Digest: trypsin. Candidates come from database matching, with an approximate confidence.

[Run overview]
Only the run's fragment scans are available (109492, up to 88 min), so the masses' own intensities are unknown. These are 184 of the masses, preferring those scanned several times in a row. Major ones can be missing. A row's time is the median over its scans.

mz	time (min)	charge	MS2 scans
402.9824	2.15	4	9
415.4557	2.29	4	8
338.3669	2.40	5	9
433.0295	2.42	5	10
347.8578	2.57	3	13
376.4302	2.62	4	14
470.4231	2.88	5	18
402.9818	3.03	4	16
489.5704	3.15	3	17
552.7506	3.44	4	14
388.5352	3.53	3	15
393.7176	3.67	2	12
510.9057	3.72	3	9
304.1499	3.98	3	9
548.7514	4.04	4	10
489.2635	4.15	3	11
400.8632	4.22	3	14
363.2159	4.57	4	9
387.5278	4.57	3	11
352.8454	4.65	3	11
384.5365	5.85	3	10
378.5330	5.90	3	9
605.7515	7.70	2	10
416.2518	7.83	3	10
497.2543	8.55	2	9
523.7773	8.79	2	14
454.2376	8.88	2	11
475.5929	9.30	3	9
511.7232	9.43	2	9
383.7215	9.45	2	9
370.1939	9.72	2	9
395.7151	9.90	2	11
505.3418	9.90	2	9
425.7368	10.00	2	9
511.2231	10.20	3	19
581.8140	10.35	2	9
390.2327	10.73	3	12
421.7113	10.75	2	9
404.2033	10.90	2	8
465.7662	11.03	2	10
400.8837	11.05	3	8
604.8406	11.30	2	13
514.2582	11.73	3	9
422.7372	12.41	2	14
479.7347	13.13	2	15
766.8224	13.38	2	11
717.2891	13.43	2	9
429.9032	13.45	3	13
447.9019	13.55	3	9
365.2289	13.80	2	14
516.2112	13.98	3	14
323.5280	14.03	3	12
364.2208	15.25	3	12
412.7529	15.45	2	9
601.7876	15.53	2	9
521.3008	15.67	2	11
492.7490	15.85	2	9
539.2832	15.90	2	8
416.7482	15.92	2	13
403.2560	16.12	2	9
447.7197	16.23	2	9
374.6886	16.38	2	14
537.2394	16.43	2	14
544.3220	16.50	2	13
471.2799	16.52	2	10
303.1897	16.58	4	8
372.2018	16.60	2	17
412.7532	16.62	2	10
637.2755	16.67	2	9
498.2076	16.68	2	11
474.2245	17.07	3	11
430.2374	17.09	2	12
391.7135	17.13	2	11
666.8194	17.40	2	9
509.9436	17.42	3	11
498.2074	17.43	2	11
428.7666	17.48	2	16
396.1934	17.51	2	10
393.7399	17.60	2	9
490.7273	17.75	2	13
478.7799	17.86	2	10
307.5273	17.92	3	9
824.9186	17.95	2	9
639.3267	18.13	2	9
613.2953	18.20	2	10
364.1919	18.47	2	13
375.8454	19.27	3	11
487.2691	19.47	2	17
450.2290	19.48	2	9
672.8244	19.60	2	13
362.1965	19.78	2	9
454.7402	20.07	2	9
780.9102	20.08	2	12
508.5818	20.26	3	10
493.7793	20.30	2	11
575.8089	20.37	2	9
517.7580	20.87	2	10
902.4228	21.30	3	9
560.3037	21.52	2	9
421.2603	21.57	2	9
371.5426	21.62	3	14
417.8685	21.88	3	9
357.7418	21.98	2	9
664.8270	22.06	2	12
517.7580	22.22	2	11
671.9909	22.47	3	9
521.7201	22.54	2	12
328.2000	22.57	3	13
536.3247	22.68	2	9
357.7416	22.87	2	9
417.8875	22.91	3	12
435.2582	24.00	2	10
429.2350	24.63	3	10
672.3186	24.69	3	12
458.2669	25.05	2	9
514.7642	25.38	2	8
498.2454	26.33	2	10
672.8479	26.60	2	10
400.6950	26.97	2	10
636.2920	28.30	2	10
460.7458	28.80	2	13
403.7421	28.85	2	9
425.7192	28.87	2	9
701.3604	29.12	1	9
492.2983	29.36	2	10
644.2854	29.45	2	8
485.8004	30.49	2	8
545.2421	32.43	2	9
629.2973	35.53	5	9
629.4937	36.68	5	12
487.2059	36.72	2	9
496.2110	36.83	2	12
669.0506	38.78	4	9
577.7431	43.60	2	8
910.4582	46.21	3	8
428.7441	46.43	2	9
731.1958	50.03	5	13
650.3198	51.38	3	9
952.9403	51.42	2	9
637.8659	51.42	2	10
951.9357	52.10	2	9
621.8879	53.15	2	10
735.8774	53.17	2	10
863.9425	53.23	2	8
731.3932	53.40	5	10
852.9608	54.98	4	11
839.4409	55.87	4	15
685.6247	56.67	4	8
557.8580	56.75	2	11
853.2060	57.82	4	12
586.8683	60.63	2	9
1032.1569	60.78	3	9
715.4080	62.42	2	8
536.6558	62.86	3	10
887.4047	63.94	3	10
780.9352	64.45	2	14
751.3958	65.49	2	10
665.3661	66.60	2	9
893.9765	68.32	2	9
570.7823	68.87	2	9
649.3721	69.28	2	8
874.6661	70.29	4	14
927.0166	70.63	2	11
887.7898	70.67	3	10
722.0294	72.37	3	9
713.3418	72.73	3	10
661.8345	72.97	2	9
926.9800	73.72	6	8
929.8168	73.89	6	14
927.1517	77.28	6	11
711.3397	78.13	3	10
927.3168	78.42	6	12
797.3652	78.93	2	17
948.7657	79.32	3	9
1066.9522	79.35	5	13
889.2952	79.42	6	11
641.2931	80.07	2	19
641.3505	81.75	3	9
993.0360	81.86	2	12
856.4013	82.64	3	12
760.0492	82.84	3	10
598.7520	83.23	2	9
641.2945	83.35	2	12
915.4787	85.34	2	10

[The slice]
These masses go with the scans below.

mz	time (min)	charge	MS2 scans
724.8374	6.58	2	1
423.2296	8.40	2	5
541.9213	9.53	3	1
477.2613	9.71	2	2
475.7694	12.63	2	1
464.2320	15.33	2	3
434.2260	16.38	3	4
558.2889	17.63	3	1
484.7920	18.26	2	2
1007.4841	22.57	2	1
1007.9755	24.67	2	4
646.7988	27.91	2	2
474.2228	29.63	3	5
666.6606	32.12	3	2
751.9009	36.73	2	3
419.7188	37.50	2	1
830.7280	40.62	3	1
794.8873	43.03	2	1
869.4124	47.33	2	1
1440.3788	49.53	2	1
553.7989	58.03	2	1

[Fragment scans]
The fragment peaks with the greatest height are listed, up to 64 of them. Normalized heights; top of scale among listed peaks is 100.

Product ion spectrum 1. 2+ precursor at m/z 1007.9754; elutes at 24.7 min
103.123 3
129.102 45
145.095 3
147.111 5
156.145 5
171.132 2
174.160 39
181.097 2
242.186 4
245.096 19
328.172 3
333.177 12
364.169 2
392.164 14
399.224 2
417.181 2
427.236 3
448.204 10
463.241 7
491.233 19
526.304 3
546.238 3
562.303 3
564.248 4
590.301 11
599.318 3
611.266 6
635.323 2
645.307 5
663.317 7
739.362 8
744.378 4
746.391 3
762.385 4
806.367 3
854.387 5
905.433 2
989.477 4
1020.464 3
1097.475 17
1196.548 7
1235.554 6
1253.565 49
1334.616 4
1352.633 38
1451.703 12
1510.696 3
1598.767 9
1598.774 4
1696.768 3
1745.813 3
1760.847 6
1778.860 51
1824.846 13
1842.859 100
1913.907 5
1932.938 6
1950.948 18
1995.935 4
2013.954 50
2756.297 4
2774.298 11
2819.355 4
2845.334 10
Peptide: TAPM(+15.99)FVVGVNEDKYN(+0.98)GEK (highly likely)
Annotated peaks: 147.111 -> y1; 333.177 -> y3; 448.204 -> y4; 611.266 -> y5; 739.362 -> y6; 854.387 -> y7; 1097.475 -> y9; 1196.548 -> y10; 1253.565 -> y11; 1352.633 -> y12; 1451.703 -> y13; 1598.767 -> y14; 1745.813 -> y15; 1842.859 -> y16; 1913.907 -> y17; 417.181 -> b4; 564.248 -> b5; 663.317 -> b6; 762.385 -> b7; 129.102 -> y1-H2O; 1235.554 -> y11-H2O; 1334.616 -> y12-H2O; 1778.860 -> y16-CH4SO; 1824.846 -> y16-H2O; 546.238 -> b5-H2O; 599.318 -> b6-CH4SO; 645.307 -> b6-H2O; 744.378 -> b7-H2O; 145.095 -> a2; 635.323 -> a6; 245.096 -> internal PM(+15.99); 392.164 -> internal PM(+15.99)F; 491.233 -> internal PM(+15.99)FV; 590.301 -> internal PM(+15.99)FVV

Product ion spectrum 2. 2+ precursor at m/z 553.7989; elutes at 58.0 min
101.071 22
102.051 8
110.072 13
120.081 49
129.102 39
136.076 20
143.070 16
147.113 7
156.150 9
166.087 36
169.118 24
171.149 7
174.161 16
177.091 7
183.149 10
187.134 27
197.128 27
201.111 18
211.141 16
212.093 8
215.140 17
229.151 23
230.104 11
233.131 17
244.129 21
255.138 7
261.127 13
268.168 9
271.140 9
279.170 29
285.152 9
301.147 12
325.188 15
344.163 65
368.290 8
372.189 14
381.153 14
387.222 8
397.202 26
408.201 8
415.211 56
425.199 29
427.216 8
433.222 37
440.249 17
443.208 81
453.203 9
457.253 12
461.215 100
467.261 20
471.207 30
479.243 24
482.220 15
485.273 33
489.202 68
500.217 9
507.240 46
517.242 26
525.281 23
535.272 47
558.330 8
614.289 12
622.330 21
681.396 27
Peptide: LTQAAPVM(+15.99)LF (almost certain)
Annotated peaks: 166.087 -> y1; 279.170 -> y2; 525.281 -> y4; 622.330 -> y5; 215.140 -> b2; 485.273 -> b5; 681.396 -> b7; 558.330 -> y5-CH4SO; 197.128 -> b2-H2O; 325.188 -> b3-H2O; 467.261 -> b5-H2O; 268.168 -> internal APV; 271.140 -> internal QAA; 344.163 -> internal PVM(+15.99); 372.189 -> internal TQAA; 101.071 -> Q immonium; 120.081 -> F immonium

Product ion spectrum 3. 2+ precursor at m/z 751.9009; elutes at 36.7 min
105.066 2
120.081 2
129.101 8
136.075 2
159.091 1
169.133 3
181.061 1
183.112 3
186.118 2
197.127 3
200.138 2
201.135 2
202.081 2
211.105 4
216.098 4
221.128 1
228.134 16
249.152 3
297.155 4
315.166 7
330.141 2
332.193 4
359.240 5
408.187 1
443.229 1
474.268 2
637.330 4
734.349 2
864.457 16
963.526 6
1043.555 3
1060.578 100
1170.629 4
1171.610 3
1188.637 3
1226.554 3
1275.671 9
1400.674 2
Peptide: LNSQPVLNYDALR (almost certain)
Annotated peaks: 359.240 -> y3; 474.268 -> y4; 637.330 -> y5; 864.457 -> y7; 963.526 -> y8; 1060.578 -> y9; 1188.637 -> y10; 1275.671 -> y11; 228.134 -> b2; 315.166 -> b3; 443.229 -> b4; 734.349 -> y6-NH3; 1043.555 -> y9-NH3; 1170.629 -> y10-H2O; 1171.610 -> y10-NH3; 211.105 -> b2-NH3; 297.155 -> b3-H2O; 200.138 -> a2; 169.133 -> internal PV-CO; 197.127 -> internal PV; 202.081 -> internal NS; 216.098 -> internal SQ; 330.141 -> internal NSQ; 136.075 -> Y immonium

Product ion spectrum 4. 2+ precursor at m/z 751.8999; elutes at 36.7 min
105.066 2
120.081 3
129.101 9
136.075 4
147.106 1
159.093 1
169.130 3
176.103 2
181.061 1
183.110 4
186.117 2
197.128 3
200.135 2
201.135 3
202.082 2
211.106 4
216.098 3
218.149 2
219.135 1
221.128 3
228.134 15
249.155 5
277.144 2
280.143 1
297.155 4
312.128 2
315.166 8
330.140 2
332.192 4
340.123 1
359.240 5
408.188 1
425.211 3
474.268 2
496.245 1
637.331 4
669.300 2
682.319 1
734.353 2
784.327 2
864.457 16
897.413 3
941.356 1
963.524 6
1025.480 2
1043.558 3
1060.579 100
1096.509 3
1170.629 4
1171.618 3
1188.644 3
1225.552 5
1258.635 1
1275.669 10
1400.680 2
Same precursor as scan 3 and at about the same time. Recurring here: scan 3's y3, y4, y5, y7, y8, y9, y10 and y11.
Peptide: LNSQPVLNYDALR (almost certain)
Annotated peaks: 359.240 -> y3; 474.268 -> y4; 637.331 -> y5; 864.457 -> y7; 963.524 -> y8; 1060.579 -> y9; 1188.644 -> y10; 1275.669 -> y11; 228.134 -> b2; 315.166 -> b3; 734.353 -> y6-NH3; 1043.558 -> y9-NH3; 1170.629 -> y10-H2O; 1171.618 -> y10-NH3; 1258.635 -> y11-NH3; 211.106 -> b2-NH3; 297.155 -> b3-H2O; 425.211 -> b4-H2O; 197.128 -> internal PV; 202.082 -> internal NS; 216.098 -> internal SQ; 312.128 -> internal NSQ-H2O; 330.140 -> internal NSQ; 136.075 -> Y immonium

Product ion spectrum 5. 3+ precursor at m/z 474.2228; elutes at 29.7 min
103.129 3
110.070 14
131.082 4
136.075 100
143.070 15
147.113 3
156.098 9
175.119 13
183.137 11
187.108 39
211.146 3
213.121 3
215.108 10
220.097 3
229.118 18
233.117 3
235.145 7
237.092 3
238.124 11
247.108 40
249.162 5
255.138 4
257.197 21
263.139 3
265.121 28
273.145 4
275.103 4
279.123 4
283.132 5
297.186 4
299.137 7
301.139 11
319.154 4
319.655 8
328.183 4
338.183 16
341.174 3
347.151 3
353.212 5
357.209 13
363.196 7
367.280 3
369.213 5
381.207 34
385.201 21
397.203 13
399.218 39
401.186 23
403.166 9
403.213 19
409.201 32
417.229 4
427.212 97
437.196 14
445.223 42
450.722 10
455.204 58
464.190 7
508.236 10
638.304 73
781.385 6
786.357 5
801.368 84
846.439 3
Peptide: EYLDVYYHYR (almost certain)
Annotated peaks: 175.119 -> y1; 338.183 -> y2; 238.124 -> y3++; 638.304 -> y4; 319.655 -> y4++; 801.368 -> y5; 401.186 -> y5++; 450.722 -> y6++; 508.236 -> y7++; 275.103 -> b2-H2O; 265.121 -> a2; 464.190 -> internal YYH; 110.070 -> H immonium; 136.075 -> Y immonium

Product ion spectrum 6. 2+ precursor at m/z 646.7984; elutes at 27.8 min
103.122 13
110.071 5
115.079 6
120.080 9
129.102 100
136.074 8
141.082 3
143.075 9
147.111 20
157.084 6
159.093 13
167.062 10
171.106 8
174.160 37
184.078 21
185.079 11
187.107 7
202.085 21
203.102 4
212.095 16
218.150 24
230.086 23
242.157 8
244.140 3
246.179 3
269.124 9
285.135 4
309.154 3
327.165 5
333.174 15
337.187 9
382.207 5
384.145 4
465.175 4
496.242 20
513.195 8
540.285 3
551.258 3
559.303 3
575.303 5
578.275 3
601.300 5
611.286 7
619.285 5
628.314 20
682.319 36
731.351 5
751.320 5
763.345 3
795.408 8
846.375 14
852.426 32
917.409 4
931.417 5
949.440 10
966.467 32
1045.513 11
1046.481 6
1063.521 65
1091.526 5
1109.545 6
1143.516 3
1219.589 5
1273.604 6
Peptide: NDPNGLWYDAK (almost certain)
Annotated peaks: 147.111 -> y1; 218.150 -> y2; 333.174 -> y3; 496.242 -> y4; 682.319 -> y5; 795.408 -> y6; 852.426 -> y7; 966.467 -> y8; 1063.521 -> y9; 611.286 -> b6; 129.102 -> y1-H2O; 949.440 -> y8-NH3; 1045.513 -> y9-H2O; 1046.481 -> y9-NH3; 202.085 -> a2; 269.124 -> internal PNG; 382.207 -> internal PNGL; 465.175 -> internal WYD; 731.351 -> internal PNGLWY; 136.074 -> Y immonium; 159.093 -> W immonium

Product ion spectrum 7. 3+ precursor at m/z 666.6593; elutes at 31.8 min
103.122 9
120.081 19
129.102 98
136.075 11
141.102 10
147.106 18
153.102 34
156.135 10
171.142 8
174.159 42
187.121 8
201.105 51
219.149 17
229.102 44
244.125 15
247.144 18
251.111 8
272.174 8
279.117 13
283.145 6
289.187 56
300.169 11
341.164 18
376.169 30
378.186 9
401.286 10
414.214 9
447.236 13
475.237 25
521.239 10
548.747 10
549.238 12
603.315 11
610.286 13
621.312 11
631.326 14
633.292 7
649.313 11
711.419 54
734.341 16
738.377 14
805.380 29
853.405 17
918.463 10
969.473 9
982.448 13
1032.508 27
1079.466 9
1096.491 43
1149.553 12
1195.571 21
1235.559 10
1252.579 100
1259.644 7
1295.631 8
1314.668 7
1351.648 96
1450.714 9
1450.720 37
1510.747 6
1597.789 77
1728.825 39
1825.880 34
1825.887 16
Peptide: TAPMFVVGVNEDKYNGEK (almost certain)
Annotated peaks: 610.286 -> y5; 738.377 -> y6; 853.405 -> y7; 982.448 -> y8; 1096.491 -> y9; 548.747 -> y9++; 1195.571 -> y10; 1252.579 -> y11; 1351.648 -> y12; 1450.714 -> y13; 1597.789 -> y14; 1728.825 -> y15; 1825.880 -> y16; 129.102 -> y1-H2O; 1079.466 -> y9-NH3; 1235.559 -> y11-NH3; 376.169 -> internal PMF; 378.186 -> internal MFV; 475.237 -> internal PMFV; 521.239 -> internal DKYN; 631.326 -> internal PMFVVG; 120.081 -> F immonium; 136.075 -> Y immonium
Another precursor seems to contribute: LWNLATGNSEAR [z=2] - 300.169 -> b2; 414.214 -> b3; 633.292 -> y6; 734.341 -> y7; 805.380 -> y8; 918.463 -> y9; 1032.508 -> y10

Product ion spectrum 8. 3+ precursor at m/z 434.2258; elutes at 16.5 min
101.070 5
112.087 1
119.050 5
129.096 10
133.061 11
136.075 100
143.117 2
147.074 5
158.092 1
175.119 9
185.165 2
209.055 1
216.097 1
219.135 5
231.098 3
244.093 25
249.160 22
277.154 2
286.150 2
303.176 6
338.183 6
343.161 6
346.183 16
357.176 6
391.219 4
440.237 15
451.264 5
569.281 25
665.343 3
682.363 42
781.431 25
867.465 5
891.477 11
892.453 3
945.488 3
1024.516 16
Peptide: YLDQVLEHQR (almost certain)
Annotated peaks: 175.119 -> y1; 303.176 -> y2; 440.237 -> y3; 569.281 -> y4; 682.363 -> y5; 781.431 -> y6; 391.219 -> y6++; 1024.516 -> y8; 277.154 -> b2; 158.092 -> y1-NH3; 286.150 -> y2-NH3; 665.343 -> y5-NH3; 891.477 -> y7-H2O; 249.160 -> a2; 216.097 -> internal DQ-CO; 244.093 -> internal DQ; 343.161 -> internal DQV; 357.176 -> internal LDQ; 101.070 -> Q immonium; 112.087 -> R-NH3 immonium; 136.075 -> Y immonium

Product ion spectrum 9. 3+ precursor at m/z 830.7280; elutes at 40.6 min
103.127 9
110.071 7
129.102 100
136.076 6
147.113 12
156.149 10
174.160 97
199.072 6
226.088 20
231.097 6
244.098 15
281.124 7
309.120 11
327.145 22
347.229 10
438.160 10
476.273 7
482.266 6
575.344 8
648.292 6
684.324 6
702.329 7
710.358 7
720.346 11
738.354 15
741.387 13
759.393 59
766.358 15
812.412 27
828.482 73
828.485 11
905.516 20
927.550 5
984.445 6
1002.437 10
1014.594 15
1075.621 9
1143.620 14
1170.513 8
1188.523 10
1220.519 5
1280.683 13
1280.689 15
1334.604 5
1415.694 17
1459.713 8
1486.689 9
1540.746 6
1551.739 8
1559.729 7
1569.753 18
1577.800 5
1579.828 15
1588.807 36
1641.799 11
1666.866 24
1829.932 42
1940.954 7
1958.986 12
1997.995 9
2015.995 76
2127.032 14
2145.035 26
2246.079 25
Peptide: ENTEGEYSGLEHESVPGVVESLK with an M+1 precursor (almost certain)
Annotated peaks: 147.113 -> y1; 347.229 -> y3; 476.273 -> y4; 575.344 -> y5; 828.482 -> y8; 927.550 -> y9; 1014.594 -> y10; 1143.620 -> y11; 1280.683 -> y12; 1579.828 -> y15; 1666.866 -> y16; 1829.932 -> y17; 1958.986 -> y18; 2015.995 -> y19; 2145.035 -> y20; 2246.079 -> y21; 129.102 -> y1-H2O; 1940.954 -> y18-H2O; 1997.995 -> y19-H2O; 2127.032 -> y20-H2O; 110.071 -> H immonium; 136.076 -> Y immonium

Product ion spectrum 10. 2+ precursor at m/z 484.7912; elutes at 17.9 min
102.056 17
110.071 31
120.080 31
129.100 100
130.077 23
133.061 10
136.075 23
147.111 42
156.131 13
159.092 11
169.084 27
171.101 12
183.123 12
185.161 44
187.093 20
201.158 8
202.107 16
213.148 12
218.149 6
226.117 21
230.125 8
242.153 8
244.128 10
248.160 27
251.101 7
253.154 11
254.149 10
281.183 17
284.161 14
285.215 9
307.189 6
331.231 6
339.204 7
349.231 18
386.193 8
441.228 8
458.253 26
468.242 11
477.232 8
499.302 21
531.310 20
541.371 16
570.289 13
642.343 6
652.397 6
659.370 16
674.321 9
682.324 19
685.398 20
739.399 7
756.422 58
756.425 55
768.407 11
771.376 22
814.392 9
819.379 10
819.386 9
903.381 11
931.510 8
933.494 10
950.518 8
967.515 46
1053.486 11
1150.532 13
Peptide: VLPQLEAAK (highly likely)
Annotated peaks: 147.111 -> y1; 218.149 -> y2; 531.310 -> y5; 659.370 -> y6; 756.425 -> y7; 129.100 -> y1-H2O; 642.343 -> y6-NH3; 739.399 -> y7-NH3; 102.056 -> E immonium

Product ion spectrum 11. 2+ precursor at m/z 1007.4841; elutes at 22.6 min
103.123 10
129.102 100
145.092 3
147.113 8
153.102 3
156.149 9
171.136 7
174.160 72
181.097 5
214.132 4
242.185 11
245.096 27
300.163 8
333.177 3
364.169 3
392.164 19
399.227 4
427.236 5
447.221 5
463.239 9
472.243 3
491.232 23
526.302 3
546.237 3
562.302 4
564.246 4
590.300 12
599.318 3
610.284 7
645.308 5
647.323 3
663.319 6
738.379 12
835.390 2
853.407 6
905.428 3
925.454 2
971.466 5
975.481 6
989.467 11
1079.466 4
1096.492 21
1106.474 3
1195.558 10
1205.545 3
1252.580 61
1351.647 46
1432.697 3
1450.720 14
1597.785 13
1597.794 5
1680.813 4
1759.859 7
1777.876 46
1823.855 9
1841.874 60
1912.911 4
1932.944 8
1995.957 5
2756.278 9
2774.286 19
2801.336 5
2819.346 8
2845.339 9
Relative to scan 1, this peptide measures about 0.98 Da lighter. The peaks in common include scan 1's b5, b6, y1 and y3. Moved by the same mass: scan 1's y4 to 447.221, y5 to 610.284, y6 to 738.379, y7 to 853.407, y9 to 1096.492.
Peptide: TAPM(+15.99)FVVGVNEDKYNGEK (almost certain)
Annotated peaks: 147.113 -> y1; 333.177 -> y3; 447.221 -> y4; 610.284 -> y5; 738.379 -> y6; 853.407 -> y7; 1096.492 -> y9; 1195.558 -> y10; 1252.580 -> y11; 1351.647 -> y12; 1450.720 -> y13; 1597.785 -> y14; 1841.874 -> y16; 1912.911 -> y17; 564.246 -> b5; 663.319 -> b6; 129.102 -> y1-H2O; 835.390 -> y7-H2O; 1079.466 -> y9-NH3; 1432.697 -> y13-H2O; 1680.813 -> y15-CH4SO; 1777.876 -> y16-CH4SO; 1823.855 -> y16-H2O; 546.237 -> b5-H2O; 599.318 -> b6-CH4SO; 645.308 -> b6-H2O; 975.481 -> precursor-CH4SO++; 392.164 -> internal PM(+15.99)F; 491.232 -> internal PM(+15.99)FV; 590.300 -> internal PM(+15.99)FVV; 647.323 -> internal PM(+15.99)FVVG

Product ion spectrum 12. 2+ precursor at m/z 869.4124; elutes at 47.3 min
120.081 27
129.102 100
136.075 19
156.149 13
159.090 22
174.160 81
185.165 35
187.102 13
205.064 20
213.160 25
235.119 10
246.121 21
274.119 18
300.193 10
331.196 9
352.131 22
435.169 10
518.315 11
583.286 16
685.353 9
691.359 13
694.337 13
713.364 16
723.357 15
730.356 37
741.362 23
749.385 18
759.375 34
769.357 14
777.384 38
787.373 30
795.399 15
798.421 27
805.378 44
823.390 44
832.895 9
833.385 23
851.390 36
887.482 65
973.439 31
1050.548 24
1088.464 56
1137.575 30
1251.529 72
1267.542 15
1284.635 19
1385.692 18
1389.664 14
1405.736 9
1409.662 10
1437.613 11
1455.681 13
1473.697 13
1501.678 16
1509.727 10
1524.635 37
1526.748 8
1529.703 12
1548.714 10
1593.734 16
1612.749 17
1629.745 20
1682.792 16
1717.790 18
Peptide: M(+15.99)GFTFSYPVDQTSLK with an M+1 precursor (almost certain)
Annotated peaks: 691.359 -> y6; 887.482 -> y8; 1050.548 -> y9; 1137.575 -> y10; 1284.635 -> y11; 1385.692 -> y12; 795.399 -> y14++; 205.064 -> b2; 352.131 -> b3; 129.102 -> y1-H2O; 435.169 -> b4-H2O; 120.081 -> F immonium; 136.075 -> Y immonium

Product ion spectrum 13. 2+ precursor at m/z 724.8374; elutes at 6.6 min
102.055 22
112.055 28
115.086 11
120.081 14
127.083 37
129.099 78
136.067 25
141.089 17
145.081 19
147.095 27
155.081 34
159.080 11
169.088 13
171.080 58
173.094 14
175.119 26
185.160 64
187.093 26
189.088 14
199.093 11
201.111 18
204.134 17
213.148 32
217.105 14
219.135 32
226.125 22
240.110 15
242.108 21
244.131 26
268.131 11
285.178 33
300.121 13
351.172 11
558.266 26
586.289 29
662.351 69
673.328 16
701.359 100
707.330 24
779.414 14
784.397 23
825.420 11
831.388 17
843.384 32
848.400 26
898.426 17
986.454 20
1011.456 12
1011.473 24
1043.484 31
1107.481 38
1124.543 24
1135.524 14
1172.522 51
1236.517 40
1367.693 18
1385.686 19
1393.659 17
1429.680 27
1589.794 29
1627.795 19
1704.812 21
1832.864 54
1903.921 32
Peptide: IVEGSDM(+15.99)PSVENR (highly likely)
Annotated peaks: 175.119 -> y1; 701.359 -> y6; 848.400 -> y7; 1107.481 -> y10; 1236.517 -> y11; 784.397 -> y7-CH4SO; 986.454 -> y9-CH4SO; 1043.484 -> y10-CH4SO; 1172.522 -> y11-CH4SO; 102.055 -> E immonium

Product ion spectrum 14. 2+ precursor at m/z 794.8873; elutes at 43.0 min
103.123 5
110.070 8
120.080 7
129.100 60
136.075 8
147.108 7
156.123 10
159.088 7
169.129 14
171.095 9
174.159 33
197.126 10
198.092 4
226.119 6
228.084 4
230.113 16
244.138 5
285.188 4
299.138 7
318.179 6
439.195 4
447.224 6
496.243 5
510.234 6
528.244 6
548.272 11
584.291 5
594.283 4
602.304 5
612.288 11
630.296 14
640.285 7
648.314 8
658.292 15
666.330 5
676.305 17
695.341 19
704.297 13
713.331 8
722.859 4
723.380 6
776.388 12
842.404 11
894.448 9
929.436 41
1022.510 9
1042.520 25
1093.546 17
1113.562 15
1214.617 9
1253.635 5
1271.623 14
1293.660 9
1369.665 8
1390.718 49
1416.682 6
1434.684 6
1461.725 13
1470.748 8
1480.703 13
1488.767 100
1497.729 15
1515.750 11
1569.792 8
Peptide: AGSTGTAISFFTEGNK with an M+1 precursor (almost certain)
Annotated peaks: 318.179 -> y3; 447.224 -> y4; 548.272 -> y5; 695.341 -> y6; 842.404 -> y7; 929.436 -> y8; 1042.520 -> y9; 1113.562 -> y10; 1214.617 -> y11; 1271.623 -> y12; 1253.635 -> y12-H2O; 299.138 -> b4-H2O; 528.244 -> b7-H2O; 1022.510 -> b11-H2O; 230.113 -> internal GTA; 120.080 -> F immonium

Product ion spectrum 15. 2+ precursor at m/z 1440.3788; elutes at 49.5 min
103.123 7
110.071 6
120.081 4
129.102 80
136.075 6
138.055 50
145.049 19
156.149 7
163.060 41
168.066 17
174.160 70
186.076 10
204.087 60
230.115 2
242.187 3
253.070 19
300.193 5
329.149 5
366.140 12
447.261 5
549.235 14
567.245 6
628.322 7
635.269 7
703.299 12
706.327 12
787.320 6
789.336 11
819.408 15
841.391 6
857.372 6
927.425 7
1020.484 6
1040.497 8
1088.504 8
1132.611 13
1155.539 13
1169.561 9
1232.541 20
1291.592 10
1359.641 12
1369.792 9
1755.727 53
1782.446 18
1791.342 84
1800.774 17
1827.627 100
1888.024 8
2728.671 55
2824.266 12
Peptide: none found

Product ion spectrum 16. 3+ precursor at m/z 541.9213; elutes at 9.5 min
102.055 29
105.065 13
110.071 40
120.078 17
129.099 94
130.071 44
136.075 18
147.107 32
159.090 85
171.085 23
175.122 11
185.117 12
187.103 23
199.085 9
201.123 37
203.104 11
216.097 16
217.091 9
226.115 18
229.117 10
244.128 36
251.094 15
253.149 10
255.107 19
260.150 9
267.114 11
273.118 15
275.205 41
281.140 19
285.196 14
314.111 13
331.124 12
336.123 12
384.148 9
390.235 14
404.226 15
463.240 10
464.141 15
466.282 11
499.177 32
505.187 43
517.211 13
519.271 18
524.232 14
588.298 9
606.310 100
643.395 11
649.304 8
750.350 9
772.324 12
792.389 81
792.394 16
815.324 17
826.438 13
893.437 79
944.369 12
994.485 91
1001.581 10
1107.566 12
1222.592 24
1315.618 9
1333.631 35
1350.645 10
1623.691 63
Peptide: EGSQDITTWSEDKK (almost certain)
Annotated peaks: 275.205 -> y2; 390.235 -> y3; 519.271 -> y4; 606.310 -> y5; 792.389 -> y6; 893.437 -> y7; 994.485 -> y8; 1107.566 -> y9; 1222.592 -> y10; 1350.645 -> y11; 588.298 -> y5-H2O; 1333.631 -> y11-NH3; 384.148 -> b4-H2O; 499.177 -> b5-H2O; 102.055 -> a1; 201.123 -> internal DI-CO; 203.104 -> internal TT; 216.097 -> internal SQ; 229.117 -> internal DI; 244.128 -> internal DK; 255.107 -> internal GSQ-H2O; 273.118 -> internal GSQ; 331.124 -> internal SQD; 159.090 -> W immonium

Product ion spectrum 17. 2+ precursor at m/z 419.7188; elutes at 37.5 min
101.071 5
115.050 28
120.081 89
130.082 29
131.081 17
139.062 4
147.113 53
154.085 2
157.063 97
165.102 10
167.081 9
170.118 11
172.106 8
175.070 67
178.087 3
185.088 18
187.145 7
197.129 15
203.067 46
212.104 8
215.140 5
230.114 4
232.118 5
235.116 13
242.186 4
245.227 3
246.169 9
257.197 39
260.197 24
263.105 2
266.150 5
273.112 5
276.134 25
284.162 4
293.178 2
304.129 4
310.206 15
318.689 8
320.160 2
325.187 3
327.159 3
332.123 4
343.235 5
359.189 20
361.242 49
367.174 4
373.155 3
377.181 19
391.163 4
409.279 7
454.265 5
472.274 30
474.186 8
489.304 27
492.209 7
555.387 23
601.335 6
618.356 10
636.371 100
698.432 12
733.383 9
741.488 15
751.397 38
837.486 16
Peptide: SDFQTLK (almost certain)
Annotated peaks: 147.113 -> y1; 260.197 -> y2; 361.242 -> y3; 489.304 -> y4; 636.371 -> y5; 318.689 -> y5++; 751.397 -> y6; 203.067 -> b2; 242.186 -> y2-H2O; 343.235 -> y3-H2O; 472.274 -> y4-NH3; 618.356 -> y5-H2O; 733.383 -> y6-H2O; 332.123 -> b3-H2O; 175.070 -> a2; 187.145 -> internal TL-CO; 197.129 -> internal TL-H2O; 212.104 -> internal QT-H2O; 215.140 -> internal TL; 230.114 -> internal QT; 263.105 -> internal DF; 276.134 -> internal FQ; 377.181 -> internal FQT; 391.163 -> internal DFQ; 492.209 -> internal DFQT; 101.071 -> Q immonium; 120.081 -> F immonium

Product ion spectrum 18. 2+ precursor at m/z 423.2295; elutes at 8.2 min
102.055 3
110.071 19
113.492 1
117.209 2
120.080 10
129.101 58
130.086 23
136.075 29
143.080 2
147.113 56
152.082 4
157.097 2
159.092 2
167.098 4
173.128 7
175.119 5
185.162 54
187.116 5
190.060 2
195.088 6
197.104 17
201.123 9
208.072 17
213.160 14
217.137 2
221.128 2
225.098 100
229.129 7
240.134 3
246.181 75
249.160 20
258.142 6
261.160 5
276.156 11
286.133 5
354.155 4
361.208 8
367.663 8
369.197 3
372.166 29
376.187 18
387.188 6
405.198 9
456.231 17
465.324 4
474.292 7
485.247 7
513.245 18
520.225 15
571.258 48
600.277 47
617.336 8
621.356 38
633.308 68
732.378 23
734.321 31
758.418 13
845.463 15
Peptide: SHFLDVK (almost certain)
Annotated peaks: 147.113 -> y1; 246.181 -> y2; 361.208 -> y3; 474.292 -> y4; 621.356 -> y5; 758.418 -> y6; 225.098 -> b2; 372.166 -> b3; 485.247 -> b4; 600.277 -> b5; 129.101 -> y1-H2O; 130.086 -> y1-NH3; 354.155 -> b3-H2O; 197.104 -> a2; 261.160 -> internal FL; 376.187 -> internal FLD; 513.245 -> internal HFLD; 110.071 -> H immonium; 120.080 -> F immonium

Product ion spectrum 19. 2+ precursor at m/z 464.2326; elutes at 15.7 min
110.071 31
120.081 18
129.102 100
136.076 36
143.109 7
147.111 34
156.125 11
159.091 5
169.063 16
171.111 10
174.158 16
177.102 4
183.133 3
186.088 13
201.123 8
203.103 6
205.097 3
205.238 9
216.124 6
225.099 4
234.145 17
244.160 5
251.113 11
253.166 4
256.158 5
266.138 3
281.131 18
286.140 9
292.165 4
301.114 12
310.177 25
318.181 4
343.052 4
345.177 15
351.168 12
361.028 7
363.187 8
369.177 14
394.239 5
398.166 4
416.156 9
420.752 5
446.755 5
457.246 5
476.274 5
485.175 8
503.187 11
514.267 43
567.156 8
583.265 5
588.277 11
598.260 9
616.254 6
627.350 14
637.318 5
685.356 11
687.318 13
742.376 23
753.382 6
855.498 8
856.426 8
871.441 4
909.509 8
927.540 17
Peptide: ANDIGFYK (almost certain)
Annotated peaks: 147.111 -> y1; 310.177 -> y2; 457.246 -> y3; 514.267 -> y4; 627.350 -> y5; 742.376 -> y6; 856.426 -> y7; 186.088 -> b2; 301.114 -> b3; 129.102 -> y1-H2O; 292.165 -> y2-H2O; 169.063 -> b2-NH3; 286.140 -> internal DIG; 318.181 -> internal IGF; 120.081 -> F immonium; 136.076 -> Y immonium

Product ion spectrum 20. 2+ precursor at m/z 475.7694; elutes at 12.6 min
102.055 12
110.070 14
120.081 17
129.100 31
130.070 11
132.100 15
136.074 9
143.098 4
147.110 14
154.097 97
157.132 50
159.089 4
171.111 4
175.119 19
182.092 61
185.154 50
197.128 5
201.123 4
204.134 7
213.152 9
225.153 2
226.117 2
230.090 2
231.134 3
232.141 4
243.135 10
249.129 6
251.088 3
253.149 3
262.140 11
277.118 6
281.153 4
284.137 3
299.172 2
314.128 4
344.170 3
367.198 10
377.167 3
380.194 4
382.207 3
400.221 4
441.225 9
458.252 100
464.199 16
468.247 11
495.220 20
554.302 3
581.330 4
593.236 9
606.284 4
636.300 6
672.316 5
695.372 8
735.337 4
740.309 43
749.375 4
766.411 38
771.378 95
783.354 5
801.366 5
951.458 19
Peptide: AIANITYGK (almost certain)
Annotated peaks: 204.134 -> y2; 367.198 -> y3; 468.247 -> y4; 581.330 -> y5; 695.372 -> y6; 766.411 -> y7; 157.132 -> a2; 136.074 -> Y immonium

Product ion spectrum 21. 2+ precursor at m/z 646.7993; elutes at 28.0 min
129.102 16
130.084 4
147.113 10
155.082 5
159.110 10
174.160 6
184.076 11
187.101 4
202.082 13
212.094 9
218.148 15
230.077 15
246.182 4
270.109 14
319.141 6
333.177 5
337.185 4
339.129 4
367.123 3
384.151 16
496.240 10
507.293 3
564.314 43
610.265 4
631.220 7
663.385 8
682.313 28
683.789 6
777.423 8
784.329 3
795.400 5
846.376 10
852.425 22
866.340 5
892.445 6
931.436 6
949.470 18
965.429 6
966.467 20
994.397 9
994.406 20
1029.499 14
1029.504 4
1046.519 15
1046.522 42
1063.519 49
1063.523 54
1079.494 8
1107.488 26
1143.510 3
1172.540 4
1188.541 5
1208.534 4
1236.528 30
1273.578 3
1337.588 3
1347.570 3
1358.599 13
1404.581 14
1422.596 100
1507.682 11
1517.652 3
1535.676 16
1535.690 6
Same precursor as scan 6 and at about the same time. Recurring here: scan 6's y2, y3, y4, y5, y6, y7, y8 and y9.
Peptide: NDPNGLWYDAK (almost certain)
Annotated peaks: 147.113 -> y1; 218.148 -> y2; 333.177 -> y3; 496.240 -> y4; 682.313 -> y5; 795.400 -> y6; 852.425 -> y7; 966.467 -> y8; 1063.519 -> y9; 230.077 -> b2; 129.102 -> y1-H2O; 130.084 -> y1-NH3; 202.082 -> a2; 384.151 -> internal DPNG

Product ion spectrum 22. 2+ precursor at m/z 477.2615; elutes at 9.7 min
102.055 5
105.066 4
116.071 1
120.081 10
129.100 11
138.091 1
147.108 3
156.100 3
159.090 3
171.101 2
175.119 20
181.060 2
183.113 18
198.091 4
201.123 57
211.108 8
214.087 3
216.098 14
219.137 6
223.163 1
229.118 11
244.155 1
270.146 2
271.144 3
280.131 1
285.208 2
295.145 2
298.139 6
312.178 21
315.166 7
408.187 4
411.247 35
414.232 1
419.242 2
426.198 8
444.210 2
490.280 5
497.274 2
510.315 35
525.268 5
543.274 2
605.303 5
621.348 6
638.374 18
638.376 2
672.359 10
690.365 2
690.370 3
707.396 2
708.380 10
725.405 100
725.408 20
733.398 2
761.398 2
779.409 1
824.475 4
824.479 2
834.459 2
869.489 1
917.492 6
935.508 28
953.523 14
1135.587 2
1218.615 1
Peptide: EVSQVVHR (almost certain)
Annotated peaks: 175.119 -> y1; 312.178 -> y2; 411.247 -> y3; 510.315 -> y4; 638.374 -> y5; 725.405 -> y6; 824.475 -> y7; 229.118 -> b2; 444.210 -> b4; 543.274 -> b5; 779.409 -> b7; 621.348 -> y5-NH3; 707.396 -> y6-H2O; 708.380 -> y6-NH3; 211.108 -> b2-H2O; 298.139 -> b3-H2O; 426.198 -> b4-H2O; 525.268 -> b5-H2O; 761.398 -> b7-H2O; 102.055 -> a1; 201.123 -> a2; 953.523 -> precursor; 216.098 -> internal SQ; 315.166 -> internal VSQ; 414.232 -> internal VSQV

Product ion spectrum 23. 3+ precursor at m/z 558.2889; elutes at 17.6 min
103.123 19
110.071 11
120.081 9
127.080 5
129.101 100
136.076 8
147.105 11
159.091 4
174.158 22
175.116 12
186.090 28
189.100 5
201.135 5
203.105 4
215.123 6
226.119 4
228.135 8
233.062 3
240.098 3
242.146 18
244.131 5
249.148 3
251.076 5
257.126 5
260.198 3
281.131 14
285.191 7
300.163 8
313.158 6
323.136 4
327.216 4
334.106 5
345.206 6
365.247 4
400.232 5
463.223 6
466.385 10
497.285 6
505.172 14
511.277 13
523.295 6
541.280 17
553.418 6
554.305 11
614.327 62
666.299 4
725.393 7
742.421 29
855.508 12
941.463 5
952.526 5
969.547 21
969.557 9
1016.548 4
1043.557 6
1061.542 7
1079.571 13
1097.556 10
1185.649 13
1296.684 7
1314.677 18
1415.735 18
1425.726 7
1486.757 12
Peptide: ANATECINIKPQVDR with an M+1 precursor (almost certain)
Annotated peaks: 175.116 -> y1; 614.327 -> y5; 742.421 -> y6; 855.508 -> y7; 969.547 -> y8; 1185.649 -> y10; 1314.677 -> y11; 1415.735 -> y12; 1486.757 -> y13; 186.090 -> b2; 257.126 -> b3; 725.393 -> y6-NH3; 952.526 -> y8-NH3; 1296.684 -> y11-H2O; 240.098 -> b3-NH3; 334.106 -> internal TEC

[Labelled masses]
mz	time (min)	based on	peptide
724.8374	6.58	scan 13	IVEGSDM(+15.99)PSVENR
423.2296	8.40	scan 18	SHFLDVK
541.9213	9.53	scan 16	EGSQDITTWSEDKK
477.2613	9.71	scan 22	EVSQVVHR
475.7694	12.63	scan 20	AIANITYGK
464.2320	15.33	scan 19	ANDIGFYK
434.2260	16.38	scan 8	YLDQVLEHQR
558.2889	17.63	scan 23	ANATECINIKPQVDR with an M+1 precursor
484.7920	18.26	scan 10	VLPQLEAAK
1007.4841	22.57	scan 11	TAPM(+15.99)FVVGVNEDKYNGEK
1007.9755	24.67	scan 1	TAPM(+15.99)FVVGVNEDKYN(+0.98)GEK
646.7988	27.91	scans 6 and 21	NDPNGLWYDAK
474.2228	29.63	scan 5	EYLDVYYHYR
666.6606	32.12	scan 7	TAPMFVVGVNEDKYNGEK
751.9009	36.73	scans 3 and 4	LNSQPVLNYDALR
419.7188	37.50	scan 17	SDFQTLK
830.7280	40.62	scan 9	ENTEGEYSGLEHESVPGVVESLK with an M+1 precursor
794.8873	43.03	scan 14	AGSTGTAISFFTEGNK with an M+1 precursor
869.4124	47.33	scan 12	M(+15.99)GFTFSYPVDQTSLK with an M+1 precursor
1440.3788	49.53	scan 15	unassigned
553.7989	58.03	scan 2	LTQAAPVM(+15.99)LF